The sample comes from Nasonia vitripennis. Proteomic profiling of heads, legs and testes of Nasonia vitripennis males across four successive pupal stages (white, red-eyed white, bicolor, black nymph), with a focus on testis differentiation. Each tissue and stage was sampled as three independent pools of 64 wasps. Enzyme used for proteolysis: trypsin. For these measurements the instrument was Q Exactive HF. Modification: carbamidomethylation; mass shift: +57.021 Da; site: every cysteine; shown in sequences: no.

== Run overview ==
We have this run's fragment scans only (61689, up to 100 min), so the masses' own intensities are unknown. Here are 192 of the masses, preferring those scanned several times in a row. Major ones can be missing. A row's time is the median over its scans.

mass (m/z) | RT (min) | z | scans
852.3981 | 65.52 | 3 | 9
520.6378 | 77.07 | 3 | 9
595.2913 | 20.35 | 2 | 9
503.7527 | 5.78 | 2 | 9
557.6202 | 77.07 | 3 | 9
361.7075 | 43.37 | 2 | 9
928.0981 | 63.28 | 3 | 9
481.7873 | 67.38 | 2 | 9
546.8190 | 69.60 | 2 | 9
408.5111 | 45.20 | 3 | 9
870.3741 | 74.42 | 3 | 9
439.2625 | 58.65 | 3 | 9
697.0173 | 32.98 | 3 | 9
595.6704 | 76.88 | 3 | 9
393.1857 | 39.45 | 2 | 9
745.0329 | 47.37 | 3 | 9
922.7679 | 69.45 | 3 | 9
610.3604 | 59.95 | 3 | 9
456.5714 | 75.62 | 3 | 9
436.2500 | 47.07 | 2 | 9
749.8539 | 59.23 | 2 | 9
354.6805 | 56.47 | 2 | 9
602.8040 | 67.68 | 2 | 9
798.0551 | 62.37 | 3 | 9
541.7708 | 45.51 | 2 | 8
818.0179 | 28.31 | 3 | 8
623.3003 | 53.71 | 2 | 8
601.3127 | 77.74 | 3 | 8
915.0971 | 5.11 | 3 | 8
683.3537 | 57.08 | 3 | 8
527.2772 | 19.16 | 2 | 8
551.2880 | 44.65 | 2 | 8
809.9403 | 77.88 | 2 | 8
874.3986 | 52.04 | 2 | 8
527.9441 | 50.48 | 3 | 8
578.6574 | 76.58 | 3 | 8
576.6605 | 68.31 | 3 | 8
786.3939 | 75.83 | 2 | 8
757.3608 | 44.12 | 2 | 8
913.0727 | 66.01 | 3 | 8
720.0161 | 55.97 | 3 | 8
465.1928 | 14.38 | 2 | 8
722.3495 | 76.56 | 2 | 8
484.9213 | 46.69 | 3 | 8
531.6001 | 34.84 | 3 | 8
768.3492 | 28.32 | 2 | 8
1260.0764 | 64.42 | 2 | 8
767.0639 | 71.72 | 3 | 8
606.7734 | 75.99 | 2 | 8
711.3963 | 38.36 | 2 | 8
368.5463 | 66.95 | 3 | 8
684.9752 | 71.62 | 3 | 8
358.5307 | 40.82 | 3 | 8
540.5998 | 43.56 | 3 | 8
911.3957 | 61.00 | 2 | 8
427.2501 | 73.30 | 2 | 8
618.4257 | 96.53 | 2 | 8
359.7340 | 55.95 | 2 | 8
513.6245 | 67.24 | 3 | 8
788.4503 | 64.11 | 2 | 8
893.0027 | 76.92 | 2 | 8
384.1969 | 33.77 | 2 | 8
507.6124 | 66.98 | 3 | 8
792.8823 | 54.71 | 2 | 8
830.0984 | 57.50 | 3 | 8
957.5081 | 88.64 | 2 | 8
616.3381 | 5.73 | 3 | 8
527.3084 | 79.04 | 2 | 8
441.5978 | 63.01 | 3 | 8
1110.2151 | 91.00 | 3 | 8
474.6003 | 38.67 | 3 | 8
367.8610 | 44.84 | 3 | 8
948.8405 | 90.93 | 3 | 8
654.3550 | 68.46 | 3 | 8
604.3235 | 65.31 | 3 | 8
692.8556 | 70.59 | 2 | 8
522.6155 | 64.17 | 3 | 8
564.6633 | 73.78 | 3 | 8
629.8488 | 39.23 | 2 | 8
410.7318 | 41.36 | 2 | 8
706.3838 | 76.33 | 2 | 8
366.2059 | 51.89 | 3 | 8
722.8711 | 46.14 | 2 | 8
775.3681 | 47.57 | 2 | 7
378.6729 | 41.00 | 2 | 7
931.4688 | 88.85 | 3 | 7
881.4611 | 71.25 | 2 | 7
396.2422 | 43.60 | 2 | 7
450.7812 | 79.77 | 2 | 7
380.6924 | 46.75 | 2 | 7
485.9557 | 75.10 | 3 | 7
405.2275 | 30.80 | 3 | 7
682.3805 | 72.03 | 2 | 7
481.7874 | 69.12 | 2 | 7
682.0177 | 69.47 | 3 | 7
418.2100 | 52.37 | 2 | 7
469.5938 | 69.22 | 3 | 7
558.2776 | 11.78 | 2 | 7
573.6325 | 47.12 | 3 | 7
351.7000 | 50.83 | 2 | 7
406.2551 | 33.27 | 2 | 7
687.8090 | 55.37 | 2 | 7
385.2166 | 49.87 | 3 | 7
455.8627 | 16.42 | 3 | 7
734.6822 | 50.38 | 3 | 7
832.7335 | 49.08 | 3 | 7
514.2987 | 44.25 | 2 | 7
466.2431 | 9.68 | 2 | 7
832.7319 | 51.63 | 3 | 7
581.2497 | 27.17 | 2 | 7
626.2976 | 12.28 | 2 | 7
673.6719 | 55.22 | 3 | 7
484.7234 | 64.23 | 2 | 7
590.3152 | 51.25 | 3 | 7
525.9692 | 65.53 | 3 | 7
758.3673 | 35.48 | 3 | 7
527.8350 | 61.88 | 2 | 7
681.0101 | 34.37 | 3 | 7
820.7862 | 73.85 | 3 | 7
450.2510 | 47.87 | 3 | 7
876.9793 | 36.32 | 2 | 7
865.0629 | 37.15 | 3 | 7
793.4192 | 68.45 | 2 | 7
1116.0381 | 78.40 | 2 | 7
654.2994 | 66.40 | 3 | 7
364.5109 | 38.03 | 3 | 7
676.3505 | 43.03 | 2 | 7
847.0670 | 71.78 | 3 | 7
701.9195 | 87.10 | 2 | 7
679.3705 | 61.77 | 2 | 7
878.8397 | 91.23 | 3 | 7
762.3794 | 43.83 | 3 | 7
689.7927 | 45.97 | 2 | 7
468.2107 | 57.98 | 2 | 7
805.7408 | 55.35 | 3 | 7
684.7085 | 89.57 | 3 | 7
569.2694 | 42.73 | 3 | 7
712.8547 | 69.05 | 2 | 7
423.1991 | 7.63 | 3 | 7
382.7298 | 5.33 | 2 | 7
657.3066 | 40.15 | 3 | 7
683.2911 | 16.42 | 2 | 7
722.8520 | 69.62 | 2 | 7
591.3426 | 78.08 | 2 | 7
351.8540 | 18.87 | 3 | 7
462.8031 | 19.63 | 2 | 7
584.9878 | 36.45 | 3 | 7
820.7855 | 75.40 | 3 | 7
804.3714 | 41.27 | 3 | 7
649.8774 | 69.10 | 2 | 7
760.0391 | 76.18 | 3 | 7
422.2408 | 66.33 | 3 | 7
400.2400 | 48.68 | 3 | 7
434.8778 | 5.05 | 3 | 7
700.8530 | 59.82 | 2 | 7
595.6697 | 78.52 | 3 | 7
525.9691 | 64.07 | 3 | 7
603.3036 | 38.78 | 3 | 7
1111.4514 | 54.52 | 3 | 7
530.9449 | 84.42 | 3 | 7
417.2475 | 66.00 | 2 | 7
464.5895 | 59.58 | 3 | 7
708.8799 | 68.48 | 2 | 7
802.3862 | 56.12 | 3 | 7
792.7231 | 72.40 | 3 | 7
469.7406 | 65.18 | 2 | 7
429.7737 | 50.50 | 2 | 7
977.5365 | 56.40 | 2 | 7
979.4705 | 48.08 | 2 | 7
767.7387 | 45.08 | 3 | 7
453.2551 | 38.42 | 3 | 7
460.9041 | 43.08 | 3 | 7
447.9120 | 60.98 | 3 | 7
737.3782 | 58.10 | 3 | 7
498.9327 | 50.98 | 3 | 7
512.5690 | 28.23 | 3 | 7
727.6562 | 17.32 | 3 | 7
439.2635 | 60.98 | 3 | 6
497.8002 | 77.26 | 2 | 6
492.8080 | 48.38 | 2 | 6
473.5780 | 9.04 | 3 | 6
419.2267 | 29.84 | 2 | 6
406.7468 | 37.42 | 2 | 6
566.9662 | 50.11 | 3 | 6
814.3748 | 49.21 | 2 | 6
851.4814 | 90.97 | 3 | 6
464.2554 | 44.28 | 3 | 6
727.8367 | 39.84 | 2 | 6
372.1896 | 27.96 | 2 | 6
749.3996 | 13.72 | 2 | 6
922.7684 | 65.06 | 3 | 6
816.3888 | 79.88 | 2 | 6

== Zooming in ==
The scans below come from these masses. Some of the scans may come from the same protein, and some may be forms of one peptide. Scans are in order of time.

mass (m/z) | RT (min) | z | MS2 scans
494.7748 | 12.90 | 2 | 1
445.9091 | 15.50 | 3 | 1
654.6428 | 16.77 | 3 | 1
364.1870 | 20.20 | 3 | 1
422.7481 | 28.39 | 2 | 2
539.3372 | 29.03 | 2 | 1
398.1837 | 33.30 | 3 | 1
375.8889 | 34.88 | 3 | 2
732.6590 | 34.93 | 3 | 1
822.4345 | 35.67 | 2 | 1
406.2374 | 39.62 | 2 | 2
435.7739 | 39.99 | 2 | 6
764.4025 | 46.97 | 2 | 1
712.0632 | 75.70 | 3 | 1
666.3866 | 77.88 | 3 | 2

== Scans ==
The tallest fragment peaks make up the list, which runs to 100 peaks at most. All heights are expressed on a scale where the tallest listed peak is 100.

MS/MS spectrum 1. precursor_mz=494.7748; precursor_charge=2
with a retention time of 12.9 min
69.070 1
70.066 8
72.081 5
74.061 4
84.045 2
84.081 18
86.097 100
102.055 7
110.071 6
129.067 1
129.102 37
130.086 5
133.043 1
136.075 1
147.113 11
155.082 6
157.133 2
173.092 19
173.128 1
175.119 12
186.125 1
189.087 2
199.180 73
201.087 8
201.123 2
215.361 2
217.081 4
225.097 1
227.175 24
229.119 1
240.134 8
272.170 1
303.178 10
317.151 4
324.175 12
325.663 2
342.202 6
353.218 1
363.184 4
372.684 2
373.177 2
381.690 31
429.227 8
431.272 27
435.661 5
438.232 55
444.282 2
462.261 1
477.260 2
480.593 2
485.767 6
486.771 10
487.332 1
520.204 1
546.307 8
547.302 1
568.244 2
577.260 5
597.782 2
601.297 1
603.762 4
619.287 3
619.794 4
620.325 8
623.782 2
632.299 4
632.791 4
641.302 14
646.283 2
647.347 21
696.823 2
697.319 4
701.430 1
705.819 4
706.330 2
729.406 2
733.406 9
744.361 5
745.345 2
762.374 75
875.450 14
Interpreted peaks:
y1 175.119
y3 303.178
y4 431.272
y6 647.347
y6++ 324.175
y7 762.374
y7++ 381.690
y8 875.450
y8++ 438.232
b2 227.175
b3 342.202
y7-H2O 744.361
y7-NH3 745.345
y7-H2O++ 372.684
y7-NH3++ 373.177
y8-H2O++ 429.227
a2 199.180
precursor-H2O++ 485.767
internal-GA 129.067
internal-KG 186.125
internal-DT-CO 189.087
internal-LD-CO 201.123
internal-DT 217.081
internal-LD 229.119
imm T 74.061
imm K-NH3 84.081
imm L/I 86.097
Matches:
1. ILDTDKGAR (99%)

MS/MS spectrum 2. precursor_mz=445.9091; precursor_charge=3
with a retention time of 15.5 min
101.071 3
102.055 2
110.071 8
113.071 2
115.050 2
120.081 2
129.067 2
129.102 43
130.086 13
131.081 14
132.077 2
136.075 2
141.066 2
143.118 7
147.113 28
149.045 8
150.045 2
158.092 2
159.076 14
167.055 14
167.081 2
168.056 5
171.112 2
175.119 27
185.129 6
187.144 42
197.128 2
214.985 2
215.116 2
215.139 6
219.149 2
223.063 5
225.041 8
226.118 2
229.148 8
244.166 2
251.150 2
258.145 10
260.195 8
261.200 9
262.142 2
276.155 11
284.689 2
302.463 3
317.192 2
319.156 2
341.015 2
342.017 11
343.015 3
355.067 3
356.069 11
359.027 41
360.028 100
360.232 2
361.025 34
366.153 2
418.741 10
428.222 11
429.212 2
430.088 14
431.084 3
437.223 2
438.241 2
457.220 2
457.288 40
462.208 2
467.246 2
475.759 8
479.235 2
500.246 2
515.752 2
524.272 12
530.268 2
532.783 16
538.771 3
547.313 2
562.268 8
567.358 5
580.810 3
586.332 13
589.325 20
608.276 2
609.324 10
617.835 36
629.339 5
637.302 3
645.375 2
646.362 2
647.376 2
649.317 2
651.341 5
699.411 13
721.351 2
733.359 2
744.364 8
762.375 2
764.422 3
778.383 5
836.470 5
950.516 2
Interpreted peaks:
y1 175.119
y3 360.232
y4 457.288
y4++ 229.148
y5 586.332
y6 699.411
y7 836.470
y7++ 418.741
y8 950.516
y8++ 475.759
y9++ 532.783
y10++ 589.325
y11++ 617.835
b2 159.076
b5 500.246
b6 637.302
b6++ 319.156
y1-NH3 158.092
y8-NH3++ 467.246
y9-NH3++ 524.272
y10-NH3++ 580.810
y11-NH3++ 609.324
b2-H2O 141.066
b7-NH3 733.359
a2 131.081
a3 244.166
internal-NNH 366.153
internal-LNNH 479.235
imm E 102.055
imm H 110.071
Matches:
1. TGLNNHLEPGKR (99%)

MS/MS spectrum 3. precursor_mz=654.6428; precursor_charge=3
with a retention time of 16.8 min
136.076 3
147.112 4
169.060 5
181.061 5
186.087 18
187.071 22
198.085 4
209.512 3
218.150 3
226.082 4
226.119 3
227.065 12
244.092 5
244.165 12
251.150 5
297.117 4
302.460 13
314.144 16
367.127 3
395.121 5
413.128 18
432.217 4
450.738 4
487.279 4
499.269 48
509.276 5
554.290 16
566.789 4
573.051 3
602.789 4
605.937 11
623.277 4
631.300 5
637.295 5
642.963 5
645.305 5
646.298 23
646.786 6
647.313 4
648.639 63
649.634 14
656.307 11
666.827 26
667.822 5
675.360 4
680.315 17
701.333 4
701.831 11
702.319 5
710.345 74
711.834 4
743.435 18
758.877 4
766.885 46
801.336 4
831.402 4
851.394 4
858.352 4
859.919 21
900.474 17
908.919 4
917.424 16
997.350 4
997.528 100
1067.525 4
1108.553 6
Interpreted peaks:
y1 147.112
y2 218.150
y8++ 509.276
y9++ 566.789
y10++ 631.300
y11++ 666.827
y12++ 710.345
y13++ 766.885
y14++ 831.402
y15++ 859.919
y16++ 917.424
b2 244.092
y12-H2O++ 701.333
y12-NH3++ 701.831
y15-NH3++ 851.394
y16-NH3++ 908.919
b2-H2O 226.082
b2-NH3 227.065
b4-NH3 413.128
precursor-H2O+++ 648.639
internal-GE-H2O 169.060
internal-GE 187.071
Matches:
1. QDGELSAEDEERRQTAK (99%)

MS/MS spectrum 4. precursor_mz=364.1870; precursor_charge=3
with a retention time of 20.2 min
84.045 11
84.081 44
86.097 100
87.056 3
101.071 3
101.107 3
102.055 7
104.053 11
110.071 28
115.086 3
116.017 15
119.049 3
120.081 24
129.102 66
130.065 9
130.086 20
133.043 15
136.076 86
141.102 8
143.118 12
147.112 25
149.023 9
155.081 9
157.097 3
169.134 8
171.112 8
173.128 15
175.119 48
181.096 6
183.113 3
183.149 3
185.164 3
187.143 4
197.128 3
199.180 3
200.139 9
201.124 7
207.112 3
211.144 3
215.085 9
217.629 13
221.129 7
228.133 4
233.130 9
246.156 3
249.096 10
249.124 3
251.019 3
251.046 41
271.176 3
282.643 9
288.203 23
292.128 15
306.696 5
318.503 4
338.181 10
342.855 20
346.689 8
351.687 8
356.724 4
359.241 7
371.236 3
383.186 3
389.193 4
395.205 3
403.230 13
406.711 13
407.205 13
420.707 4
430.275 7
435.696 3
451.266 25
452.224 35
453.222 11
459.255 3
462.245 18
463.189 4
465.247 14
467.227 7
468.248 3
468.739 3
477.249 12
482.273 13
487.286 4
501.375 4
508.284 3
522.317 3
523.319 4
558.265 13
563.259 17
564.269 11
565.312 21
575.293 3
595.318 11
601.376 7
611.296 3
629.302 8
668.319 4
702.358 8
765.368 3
Interpreted peaks:
y1 175.119
y2 338.181
y3 452.224
y4 565.312
y5 702.358
y5++ 351.687
b3 389.193
y6-NH3++ 407.205
b2-CH4SO 197.128
b4-CH4SO 462.245
a2 233.130
precursor-CH4SO+++ 342.855
imm Q-NH3 84.045
imm L/I 86.097
imm N 87.056
imm Q 101.071
imm M 104.053
imm H 110.071
imm Y 136.076
Matches:
1. M(+15.99)LQHINYR (98%)

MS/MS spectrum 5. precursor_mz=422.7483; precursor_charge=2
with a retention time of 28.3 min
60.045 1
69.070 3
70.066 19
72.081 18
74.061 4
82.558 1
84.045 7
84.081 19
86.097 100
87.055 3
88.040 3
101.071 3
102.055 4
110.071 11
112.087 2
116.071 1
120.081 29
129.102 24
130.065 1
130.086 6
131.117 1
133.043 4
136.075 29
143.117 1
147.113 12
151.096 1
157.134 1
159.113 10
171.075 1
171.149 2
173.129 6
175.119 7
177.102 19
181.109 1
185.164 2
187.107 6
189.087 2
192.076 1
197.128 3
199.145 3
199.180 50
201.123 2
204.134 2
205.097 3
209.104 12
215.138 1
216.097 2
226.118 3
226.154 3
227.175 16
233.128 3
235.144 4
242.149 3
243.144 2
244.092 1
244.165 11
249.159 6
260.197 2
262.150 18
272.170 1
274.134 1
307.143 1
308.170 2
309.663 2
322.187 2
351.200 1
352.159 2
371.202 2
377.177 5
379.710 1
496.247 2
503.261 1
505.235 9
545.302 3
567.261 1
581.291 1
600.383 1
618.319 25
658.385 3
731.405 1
Interpreted peaks:
y1 175.119
y2 262.150
y3 377.177
y4 505.235
y5 618.319
y5++ 309.663
y6 731.405
b2 227.175
a2 199.180
imm S 60.045
imm Q-NH3 84.045
imm L/I 86.097
imm D 88.040
imm Q 101.071
imm R-NH3 112.087
Matches:
1. IILQDSR (99%)

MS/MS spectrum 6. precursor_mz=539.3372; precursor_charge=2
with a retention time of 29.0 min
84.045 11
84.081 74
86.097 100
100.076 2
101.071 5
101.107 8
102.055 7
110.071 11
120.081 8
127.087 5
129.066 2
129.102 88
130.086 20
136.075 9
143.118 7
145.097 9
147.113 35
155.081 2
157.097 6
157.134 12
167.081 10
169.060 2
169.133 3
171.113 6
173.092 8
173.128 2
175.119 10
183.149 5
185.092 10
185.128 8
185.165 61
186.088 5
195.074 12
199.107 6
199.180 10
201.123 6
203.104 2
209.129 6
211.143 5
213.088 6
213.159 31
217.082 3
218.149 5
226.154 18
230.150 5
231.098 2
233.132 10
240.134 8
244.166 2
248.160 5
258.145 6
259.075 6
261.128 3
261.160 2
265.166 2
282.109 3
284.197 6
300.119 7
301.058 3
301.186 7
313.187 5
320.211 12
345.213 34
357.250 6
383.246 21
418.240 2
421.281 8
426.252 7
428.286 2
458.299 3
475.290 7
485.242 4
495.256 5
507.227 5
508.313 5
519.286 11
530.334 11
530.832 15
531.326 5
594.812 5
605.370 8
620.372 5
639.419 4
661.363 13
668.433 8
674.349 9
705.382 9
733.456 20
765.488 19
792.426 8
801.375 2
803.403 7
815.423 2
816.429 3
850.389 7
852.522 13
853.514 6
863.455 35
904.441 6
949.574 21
Interpreted peaks:
y1 147.113
y2 248.160
y3 345.213
y4 458.299
y6 668.433
y7 765.488
y7++ 383.246
y8 852.522
y9 949.574
y9++ 475.290
b2 226.154
b3 313.187
b6 620.372
b7 733.456
y1-H2O 129.102
y1-NH3 130.086
y2-H2O 230.150
b2-NH3 209.129
a1 101.107
precursor-H2O++ 530.334
internal-PPLL 421.281
imm K-NH3 84.081
imm L/I 86.097
Matches:
1. KPSPPLLPTK (99%)
Another precursor seems to contribute: LVASSVTAATR (2+), giving y1 175.119, b2 213.159, b3 284.197, y4 418.240, y5 519.286, y9 863.455

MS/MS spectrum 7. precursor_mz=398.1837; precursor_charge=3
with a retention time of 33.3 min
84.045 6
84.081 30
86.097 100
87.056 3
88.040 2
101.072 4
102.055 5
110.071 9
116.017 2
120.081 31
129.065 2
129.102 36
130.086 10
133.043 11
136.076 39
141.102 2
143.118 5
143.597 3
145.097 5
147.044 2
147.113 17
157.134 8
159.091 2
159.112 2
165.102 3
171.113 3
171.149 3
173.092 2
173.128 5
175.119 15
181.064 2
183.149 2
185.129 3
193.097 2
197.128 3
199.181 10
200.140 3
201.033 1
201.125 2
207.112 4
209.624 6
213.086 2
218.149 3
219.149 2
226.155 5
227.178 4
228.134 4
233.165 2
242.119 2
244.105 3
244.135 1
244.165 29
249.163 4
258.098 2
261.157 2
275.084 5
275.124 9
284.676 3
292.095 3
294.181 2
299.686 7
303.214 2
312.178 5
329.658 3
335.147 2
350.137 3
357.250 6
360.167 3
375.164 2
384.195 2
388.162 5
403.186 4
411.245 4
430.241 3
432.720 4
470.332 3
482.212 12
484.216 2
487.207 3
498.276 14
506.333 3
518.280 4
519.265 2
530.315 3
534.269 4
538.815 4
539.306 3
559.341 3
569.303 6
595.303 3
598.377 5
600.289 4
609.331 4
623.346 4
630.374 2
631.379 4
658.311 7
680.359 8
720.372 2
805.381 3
Interpreted peaks:
y1 175.119
y2 312.178
y3 411.245
y4 498.276
y5 658.311
y5++ 329.658
y6 805.381
y6++ 403.186
b3 275.084
b4 388.162
a1 133.043
a4 360.167
internal-GGL 228.134
imm L/I 86.097
imm H 110.071
imm F 120.081
Matches:
1. CGGLFCSVHR (99%)

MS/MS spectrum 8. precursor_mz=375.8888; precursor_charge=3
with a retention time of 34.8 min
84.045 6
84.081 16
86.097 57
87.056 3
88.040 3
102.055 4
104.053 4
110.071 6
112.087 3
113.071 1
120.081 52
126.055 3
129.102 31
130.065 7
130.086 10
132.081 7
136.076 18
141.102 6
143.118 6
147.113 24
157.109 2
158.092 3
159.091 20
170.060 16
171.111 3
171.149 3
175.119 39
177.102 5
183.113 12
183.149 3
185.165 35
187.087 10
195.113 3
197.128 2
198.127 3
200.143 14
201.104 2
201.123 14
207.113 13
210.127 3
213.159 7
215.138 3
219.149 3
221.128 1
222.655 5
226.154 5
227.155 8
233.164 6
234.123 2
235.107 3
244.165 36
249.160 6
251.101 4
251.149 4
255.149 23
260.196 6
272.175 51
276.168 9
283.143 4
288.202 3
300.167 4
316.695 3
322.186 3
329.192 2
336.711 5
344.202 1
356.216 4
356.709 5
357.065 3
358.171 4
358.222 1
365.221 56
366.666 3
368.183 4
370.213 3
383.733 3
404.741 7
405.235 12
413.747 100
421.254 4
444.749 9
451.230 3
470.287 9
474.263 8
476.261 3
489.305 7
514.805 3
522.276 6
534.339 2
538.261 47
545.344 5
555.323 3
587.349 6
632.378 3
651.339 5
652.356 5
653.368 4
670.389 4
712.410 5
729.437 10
Interpreted peaks:
y1 175.119
y3++ 222.655
y4 545.344
y5 632.378
y5++ 316.695
y6 729.437
y6++ 365.221
y7++ 413.747
y7+++ 276.168
y8++ 470.287
b2 300.167
y1-H2O 157.109
y1-NH3 158.092
y6-NH3 712.410
y6-H2O++ 356.216
y6-NH3++ 356.709
y7-H2O++ 404.741
y7-NH3++ 405.235
b4-H2O 476.261
a2 272.175
precursor-NH3+++ 370.213
internal-PSTIR 555.323
imm L/I 86.097
imm R-NH3 112.087
imm W 159.091
Matches:
1. WIPPSTIRR (99%)

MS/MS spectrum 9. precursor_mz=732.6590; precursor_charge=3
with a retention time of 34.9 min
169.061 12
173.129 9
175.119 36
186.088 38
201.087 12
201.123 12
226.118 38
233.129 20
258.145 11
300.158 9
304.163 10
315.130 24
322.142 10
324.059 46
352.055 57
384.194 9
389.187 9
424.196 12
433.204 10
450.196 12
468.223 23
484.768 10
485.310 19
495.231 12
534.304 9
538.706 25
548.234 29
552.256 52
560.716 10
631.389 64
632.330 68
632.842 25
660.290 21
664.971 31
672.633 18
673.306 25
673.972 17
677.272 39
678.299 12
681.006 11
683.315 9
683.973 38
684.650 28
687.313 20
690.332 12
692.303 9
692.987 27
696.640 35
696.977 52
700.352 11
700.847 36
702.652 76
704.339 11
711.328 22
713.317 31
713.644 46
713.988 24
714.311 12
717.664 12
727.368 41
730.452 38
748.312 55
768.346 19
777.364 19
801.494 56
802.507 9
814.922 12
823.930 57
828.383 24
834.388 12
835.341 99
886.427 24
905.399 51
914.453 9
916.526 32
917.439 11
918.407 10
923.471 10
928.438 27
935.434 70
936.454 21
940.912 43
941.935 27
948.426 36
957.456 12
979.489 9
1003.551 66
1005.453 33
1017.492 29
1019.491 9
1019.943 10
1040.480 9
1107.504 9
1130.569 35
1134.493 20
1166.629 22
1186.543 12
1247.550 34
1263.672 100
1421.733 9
Interpreted peaks:
y1 175.119
y2 304.163
y3 433.204
y4 548.234
y5 677.272
y6 748.312
y7 835.341
y8 948.426
y10 1134.493
y15++ 905.399
y16++ 940.912
y17++ 1005.453
b2 186.088
b3 315.130
b11 1247.550
b2-NH3 169.061
b8-H2O 928.438
internal-GEL 300.158
Matches:
1. ANEAFERQDGELSAEDEER at M+1 (99%)

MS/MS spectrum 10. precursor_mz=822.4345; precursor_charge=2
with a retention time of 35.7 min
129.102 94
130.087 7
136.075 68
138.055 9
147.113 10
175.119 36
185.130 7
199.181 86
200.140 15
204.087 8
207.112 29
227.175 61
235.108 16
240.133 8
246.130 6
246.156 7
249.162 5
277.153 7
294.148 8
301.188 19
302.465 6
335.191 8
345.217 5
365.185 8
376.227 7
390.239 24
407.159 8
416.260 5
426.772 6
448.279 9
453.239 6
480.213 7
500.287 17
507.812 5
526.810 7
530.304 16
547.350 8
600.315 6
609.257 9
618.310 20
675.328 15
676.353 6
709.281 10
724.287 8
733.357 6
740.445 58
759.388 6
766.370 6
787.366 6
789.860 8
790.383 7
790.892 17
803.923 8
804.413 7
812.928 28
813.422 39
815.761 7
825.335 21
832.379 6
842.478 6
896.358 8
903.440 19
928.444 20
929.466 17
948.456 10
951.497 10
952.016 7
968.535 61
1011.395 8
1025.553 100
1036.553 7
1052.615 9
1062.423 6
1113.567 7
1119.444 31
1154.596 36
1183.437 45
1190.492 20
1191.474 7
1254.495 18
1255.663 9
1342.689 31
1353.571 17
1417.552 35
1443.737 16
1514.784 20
Interpreted peaks:
y1 175.119
y3 416.260
y4 530.304
y6 740.445
y8 968.535
y9 1025.553
y10 1154.596
y11 1255.663
y12 1342.689
y13 1443.737
y14 1514.784
b2 200.140
b3 301.188
b6 618.310
b7 675.328
b9 903.440
b11 1113.567
y8-NH3 951.497
precursor-H2O++ 812.928
precursor-NH3++ 813.422
Matches:
1. KATSTEGPMPINQIR at M+1 (99%)

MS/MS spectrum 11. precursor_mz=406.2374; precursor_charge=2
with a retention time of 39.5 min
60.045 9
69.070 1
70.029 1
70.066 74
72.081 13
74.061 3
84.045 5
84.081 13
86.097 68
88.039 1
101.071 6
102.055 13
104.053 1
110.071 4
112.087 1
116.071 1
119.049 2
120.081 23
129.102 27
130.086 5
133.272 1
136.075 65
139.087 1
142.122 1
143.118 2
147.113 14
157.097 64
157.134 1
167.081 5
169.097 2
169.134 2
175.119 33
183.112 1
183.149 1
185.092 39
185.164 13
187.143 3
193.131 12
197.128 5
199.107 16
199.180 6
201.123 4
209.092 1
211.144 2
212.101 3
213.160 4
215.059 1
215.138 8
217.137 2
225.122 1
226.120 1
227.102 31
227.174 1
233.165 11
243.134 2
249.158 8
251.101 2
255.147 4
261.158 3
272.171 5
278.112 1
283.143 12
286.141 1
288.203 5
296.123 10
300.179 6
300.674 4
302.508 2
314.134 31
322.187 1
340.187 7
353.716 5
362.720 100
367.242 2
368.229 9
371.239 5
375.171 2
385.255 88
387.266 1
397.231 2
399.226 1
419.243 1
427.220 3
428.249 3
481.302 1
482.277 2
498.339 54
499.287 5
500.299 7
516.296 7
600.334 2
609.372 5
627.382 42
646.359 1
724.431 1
Interpreted peaks:
y1 175.119
y2 288.203
y3 385.255
y4 498.339
y5 627.382
y6 724.431
y6++ 362.720
b2 185.092
b3 314.134
b4 427.220
y3-H2O 367.242
y3-NH3 368.229
y5-H2O 609.372
y6-H2O++ 353.716
b2-H2O 167.081
b3-H2O 296.123
a1 60.045
a2 157.097
a3 286.141
a4 399.226
precursor-H2O++ 397.231
internal-LP-CO 183.149
internal-PE-CO 199.107
internal-PE-H2O 209.092
internal-LP 211.144
internal-EL-CO 215.138
internal-EL-H2O 225.122
internal-PE 227.102
internal-EL 243.134
internal-PEL 340.187
imm P 70.066
imm E-H2O 84.045
imm L/I 86.097
imm E 102.055
imm R-NH3 112.087
Matches:
1. SPELPLR (99%)

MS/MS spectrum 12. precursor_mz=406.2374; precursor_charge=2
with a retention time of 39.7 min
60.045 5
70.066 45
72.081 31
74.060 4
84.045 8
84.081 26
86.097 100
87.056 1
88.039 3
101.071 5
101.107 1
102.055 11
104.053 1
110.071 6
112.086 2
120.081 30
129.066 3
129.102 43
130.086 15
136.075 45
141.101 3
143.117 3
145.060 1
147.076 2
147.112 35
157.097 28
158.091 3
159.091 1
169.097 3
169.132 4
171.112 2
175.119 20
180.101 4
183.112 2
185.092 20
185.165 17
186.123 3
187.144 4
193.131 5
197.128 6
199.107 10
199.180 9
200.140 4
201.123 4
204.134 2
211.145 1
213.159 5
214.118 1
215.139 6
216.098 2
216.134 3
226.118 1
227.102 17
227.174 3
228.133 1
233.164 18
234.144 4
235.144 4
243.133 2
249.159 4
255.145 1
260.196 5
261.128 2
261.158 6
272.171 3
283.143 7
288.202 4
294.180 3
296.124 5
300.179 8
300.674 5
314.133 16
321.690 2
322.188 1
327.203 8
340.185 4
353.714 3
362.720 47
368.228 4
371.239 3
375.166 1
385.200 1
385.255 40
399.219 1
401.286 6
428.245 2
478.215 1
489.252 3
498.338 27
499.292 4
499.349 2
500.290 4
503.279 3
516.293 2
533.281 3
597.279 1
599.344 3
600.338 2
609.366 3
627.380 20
The same precursor as scan 11 and at about the same time. The peaks in common include that scan's b2, b3, y1, y2, y3, y4, y5 and y6++.
Interpreted peaks:
y1 175.119
y2 288.202
y3 385.255
y4 498.338
y5 627.380
y6++ 362.720
b2 185.092
b3 314.133
y1-NH3 158.091
y3-NH3 368.228
y5-H2O 609.366
y6-H2O++ 353.714
b3-H2O 296.124
a1 60.045
a2 157.097
internal-PE-CO 199.107
internal-LP 211.145
internal-EL-CO 215.139
internal-PE 227.102
internal-EL 243.133
internal-PEL 340.185
imm P 70.066
imm E-H2O 84.045
imm L/I 86.097
imm E 102.055
imm R-NH3 112.086
Matches:
1. SPELPLR (99%)

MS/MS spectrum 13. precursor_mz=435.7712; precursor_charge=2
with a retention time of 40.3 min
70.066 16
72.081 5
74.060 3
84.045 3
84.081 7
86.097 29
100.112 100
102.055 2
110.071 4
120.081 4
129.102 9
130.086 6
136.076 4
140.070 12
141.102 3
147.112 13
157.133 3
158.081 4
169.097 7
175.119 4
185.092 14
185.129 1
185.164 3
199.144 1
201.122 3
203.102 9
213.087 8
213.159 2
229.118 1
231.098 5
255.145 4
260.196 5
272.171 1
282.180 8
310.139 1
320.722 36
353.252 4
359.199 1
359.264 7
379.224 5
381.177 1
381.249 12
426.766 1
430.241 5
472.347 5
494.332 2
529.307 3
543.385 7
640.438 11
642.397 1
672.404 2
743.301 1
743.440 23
Interpreted peaks:
y1 147.112
y2 260.196
y3 359.264
y4 472.347
y5 543.385
y6 640.438
y6++ 320.722
b2 231.098
y1-H2O 129.102
y1-NH3 130.086
b2-H2O 213.087
b3-H2O 310.139
b4-H2O 381.177
a1 102.055
a2 203.102
precursor-H2O++ 426.766
internal-PAI 282.180
internal-PAIV 381.249
internal-PAIVI 494.332
imm P 70.066
imm V 72.081
imm T 74.060
imm E-H2O 84.045
imm K-NH3 84.081
imm L/I 86.097
Matches:
1. ETPAIVIK (90%)

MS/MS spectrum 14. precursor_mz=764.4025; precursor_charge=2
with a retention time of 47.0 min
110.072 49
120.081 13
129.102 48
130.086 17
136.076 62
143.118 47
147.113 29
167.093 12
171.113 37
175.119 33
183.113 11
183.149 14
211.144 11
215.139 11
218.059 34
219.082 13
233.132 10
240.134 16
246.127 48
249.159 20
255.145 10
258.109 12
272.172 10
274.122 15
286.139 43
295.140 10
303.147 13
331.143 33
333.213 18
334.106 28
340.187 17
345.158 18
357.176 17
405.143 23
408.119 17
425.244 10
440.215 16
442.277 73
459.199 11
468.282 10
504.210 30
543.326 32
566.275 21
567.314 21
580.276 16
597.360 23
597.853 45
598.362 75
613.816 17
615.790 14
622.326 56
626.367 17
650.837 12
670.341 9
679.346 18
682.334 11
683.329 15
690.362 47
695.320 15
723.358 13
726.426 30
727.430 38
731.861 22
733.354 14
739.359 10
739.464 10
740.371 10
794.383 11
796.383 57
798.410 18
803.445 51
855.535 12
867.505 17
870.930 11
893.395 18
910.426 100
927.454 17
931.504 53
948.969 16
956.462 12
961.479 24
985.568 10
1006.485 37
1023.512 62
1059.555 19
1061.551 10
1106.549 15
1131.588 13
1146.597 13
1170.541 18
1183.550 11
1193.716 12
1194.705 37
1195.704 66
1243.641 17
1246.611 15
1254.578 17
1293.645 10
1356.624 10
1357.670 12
Interpreted peaks:
y1 175.119
y4 442.277
y5 543.326
y6 690.362
y7 803.445
y8 931.504
y9 1059.555
y10 1146.597
y11 1243.641
y11++ 622.326
y12++ 650.837
y13++ 679.346
b2 171.113
y8-CH4SO 867.505
y11-NH3++ 613.816
y13-H2O++ 670.341
b7-NH3 580.276
a2 143.118
Matches:
1. GIGGPSQQIM(+15.99)TPGIR (99%)
Another precursor seems to contribute: VADAM(+15.99)INGGDSFSVK (2+), giving y1 147.113, b3 286.139, y3 333.213, b4 357.176, b5 504.210, y5 567.314, y7 739.359, y8 796.383, y9 910.426, y10 1023.512, y11 1170.541

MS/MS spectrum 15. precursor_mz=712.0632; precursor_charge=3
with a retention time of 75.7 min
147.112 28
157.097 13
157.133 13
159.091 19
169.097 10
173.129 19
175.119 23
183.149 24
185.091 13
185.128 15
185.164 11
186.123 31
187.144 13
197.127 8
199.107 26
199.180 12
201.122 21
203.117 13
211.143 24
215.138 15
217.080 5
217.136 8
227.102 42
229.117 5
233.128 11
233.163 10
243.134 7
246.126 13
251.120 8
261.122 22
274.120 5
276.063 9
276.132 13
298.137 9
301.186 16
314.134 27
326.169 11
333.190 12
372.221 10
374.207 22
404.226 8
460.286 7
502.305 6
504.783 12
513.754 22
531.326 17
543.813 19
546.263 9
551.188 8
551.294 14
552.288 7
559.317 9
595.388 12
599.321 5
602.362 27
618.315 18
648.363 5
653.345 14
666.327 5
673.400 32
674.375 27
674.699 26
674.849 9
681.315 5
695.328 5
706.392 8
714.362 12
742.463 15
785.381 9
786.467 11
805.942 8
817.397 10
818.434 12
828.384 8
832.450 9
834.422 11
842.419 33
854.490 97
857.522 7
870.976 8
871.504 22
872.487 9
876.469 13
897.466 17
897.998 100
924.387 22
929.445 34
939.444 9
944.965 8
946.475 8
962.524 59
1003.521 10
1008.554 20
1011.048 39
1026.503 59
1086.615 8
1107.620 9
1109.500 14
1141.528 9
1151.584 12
Interpreted peaks:
y1 175.119
y4 460.286
y5 531.326
y6 602.362
y7 673.400
y9 857.522
y17++ 854.490
y18++ 897.998
y19++ 962.524
y20++ 1011.048
b2 211.143
b13++ 674.849
y3-NH3 372.221
y3-H2O++ 186.123
a2 183.149
precursor-NH3+++ 706.392
internal-PES 314.134
Matches:
1. IPESPLMRPNAAALAAAATLR (99%)
Another precursor seems to contribute: GKPYLFQCDPSGAYFAWK (3+), giving y1 147.112, y2 333.190, y3 404.226, y4 551.294, y5 714.362, y7 842.419, y8 929.445, y9 1026.503, b9 1109.500, y10 1141.528

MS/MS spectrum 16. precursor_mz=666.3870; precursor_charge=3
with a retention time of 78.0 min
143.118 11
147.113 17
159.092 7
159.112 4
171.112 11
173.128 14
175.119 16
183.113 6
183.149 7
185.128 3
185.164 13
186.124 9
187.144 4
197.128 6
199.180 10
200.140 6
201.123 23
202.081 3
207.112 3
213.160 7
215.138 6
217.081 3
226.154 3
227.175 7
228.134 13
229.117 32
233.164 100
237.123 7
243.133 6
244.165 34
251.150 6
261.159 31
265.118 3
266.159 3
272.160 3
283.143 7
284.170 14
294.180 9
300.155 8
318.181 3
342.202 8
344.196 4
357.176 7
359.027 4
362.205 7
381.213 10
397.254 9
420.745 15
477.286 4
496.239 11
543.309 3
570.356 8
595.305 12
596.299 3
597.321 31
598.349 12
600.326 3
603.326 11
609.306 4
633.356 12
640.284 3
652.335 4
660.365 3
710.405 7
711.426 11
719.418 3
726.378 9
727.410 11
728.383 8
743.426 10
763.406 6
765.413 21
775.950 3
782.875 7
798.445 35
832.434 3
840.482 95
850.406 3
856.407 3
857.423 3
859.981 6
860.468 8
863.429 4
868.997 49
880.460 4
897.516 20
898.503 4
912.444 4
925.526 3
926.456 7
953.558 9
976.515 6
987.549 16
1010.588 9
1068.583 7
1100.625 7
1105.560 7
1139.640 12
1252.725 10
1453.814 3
Interpreted peaks:
y1 147.113
y2 284.170
y3 397.254
y6 711.426
y7 798.445
y8 897.516
y9 1010.588
y10 1139.640
y11 1252.725
y13++ 719.418
y15++ 840.482
y16++ 868.997
y17++ 925.526
b2 261.159
b3 318.181
b9 987.549
b10 1100.625
y2-H2O 266.159
y16-H2O++ 859.981
b7-H2O 727.410
b8-H2O++ 420.745
a2 233.164
internal-IG-CO 143.118
internal-IG 171.112
internal-SI-CO 173.128
internal-SI-H2O 183.113
internal-IV-CO 185.164
internal-GK 186.124
internal-IL-CO 199.180
internal-SI 201.123
internal-SN 202.081
internal-IV 213.160
internal-EL-CO 215.138
internal-IL 227.175
internal-EL 243.133
internal-LH 251.150
internal-IGE 300.155
internal-EIV 342.202
internal-GELG 357.176
Matches:
1. FIGELGKLEIVSNSILHK (99%)

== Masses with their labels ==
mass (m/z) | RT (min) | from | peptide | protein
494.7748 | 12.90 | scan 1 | ILDTDKGAR | Eukaryotic translation initiation factor 4 gamma 2 (A0A7M7LQN9)
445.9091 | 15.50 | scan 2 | TGLNNHLEPGKR | Eukaryotic translation initiation factor 4 gamma 2 (A0A7M7LQN9)
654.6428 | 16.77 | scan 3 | QDGELSAEDEERRQTAK | Eukaryotic translation initiation factor 4 gamma 2 (A0A7M7LQN9)
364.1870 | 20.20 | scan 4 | M(+15.99)LQHINYR | Small nuclear ribonucleoprotein-associated protein (A0A7M7Q9J3)
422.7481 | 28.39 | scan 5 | IILQDSR | Small nuclear ribonucleoprotein-associated protein (A0A7M7Q9J3)
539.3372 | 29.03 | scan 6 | KPSPPLLPTK | Eukaryotic translation initiation factor 4 gamma 2 (A0A7M7LQN9)
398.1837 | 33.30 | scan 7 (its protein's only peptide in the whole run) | CGGLFCSVHR | AN1-type zinc finger protein 5 (A0A7M7IPC3) (rests on one peptide)
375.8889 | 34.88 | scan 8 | WIPPSTIRR | Eukaryotic translation initiation factor 4 gamma 2 (A0A7M7LQN9)
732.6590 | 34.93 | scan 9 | ANEAFERQDGELSAEDEER at M+1 | Eukaryotic translation initiation factor 4 gamma 2 (A0A7M7LQN9)
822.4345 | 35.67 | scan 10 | KATSTEGPMPINQIR at M+1 | Eukaryotic translation initiation factor 4 gamma 2 (A0A7M7LQN9)
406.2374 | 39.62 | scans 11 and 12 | SPELPLR | Eukaryotic translation initiation factor 4 gamma 2 (A0A7M7LQN9)
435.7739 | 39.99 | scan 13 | ETPAIVIK | Eukaryotic translation initiation factor 4 gamma 2 (A0A7M7LQN9)
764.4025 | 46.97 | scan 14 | GIGGPSQQIM(+15.99)TPGIR | Small nuclear ribonucleoprotein-associated protein (A0A7M7Q9J3)
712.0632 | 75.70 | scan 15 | IPESPLMRPNAAALAAAATLR | Eukaryotic translation initiation factor 4 gamma 2 (A0A7M7LQN9)
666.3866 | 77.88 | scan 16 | FIGELGKLEIVSNSILHK | Eukaryotic translation initiation factor 4 gamma 2 (A0A7M7LQN9)

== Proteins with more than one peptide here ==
- Scans 1, 2, 3, 6, 8, 9, 10, 11, 12, 13, 15 and 16: 11 peptides of Eukaryotic translation initiation factor 4 gamma 2 (A0A7M7LQN9). These scans cover residues 16-24, 128-139, 163-186, 195-212, 246-254, 269-275, 295-309 and 498-536 of its 926 residues.
- Scans 4, 5 and 14: 3 peptides of Small nuclear ribonucleoprotein-associated protein (A0A7M7Q9J3). These scans cover residues 9-16, 19-25 and 131-145 of its 217 residues.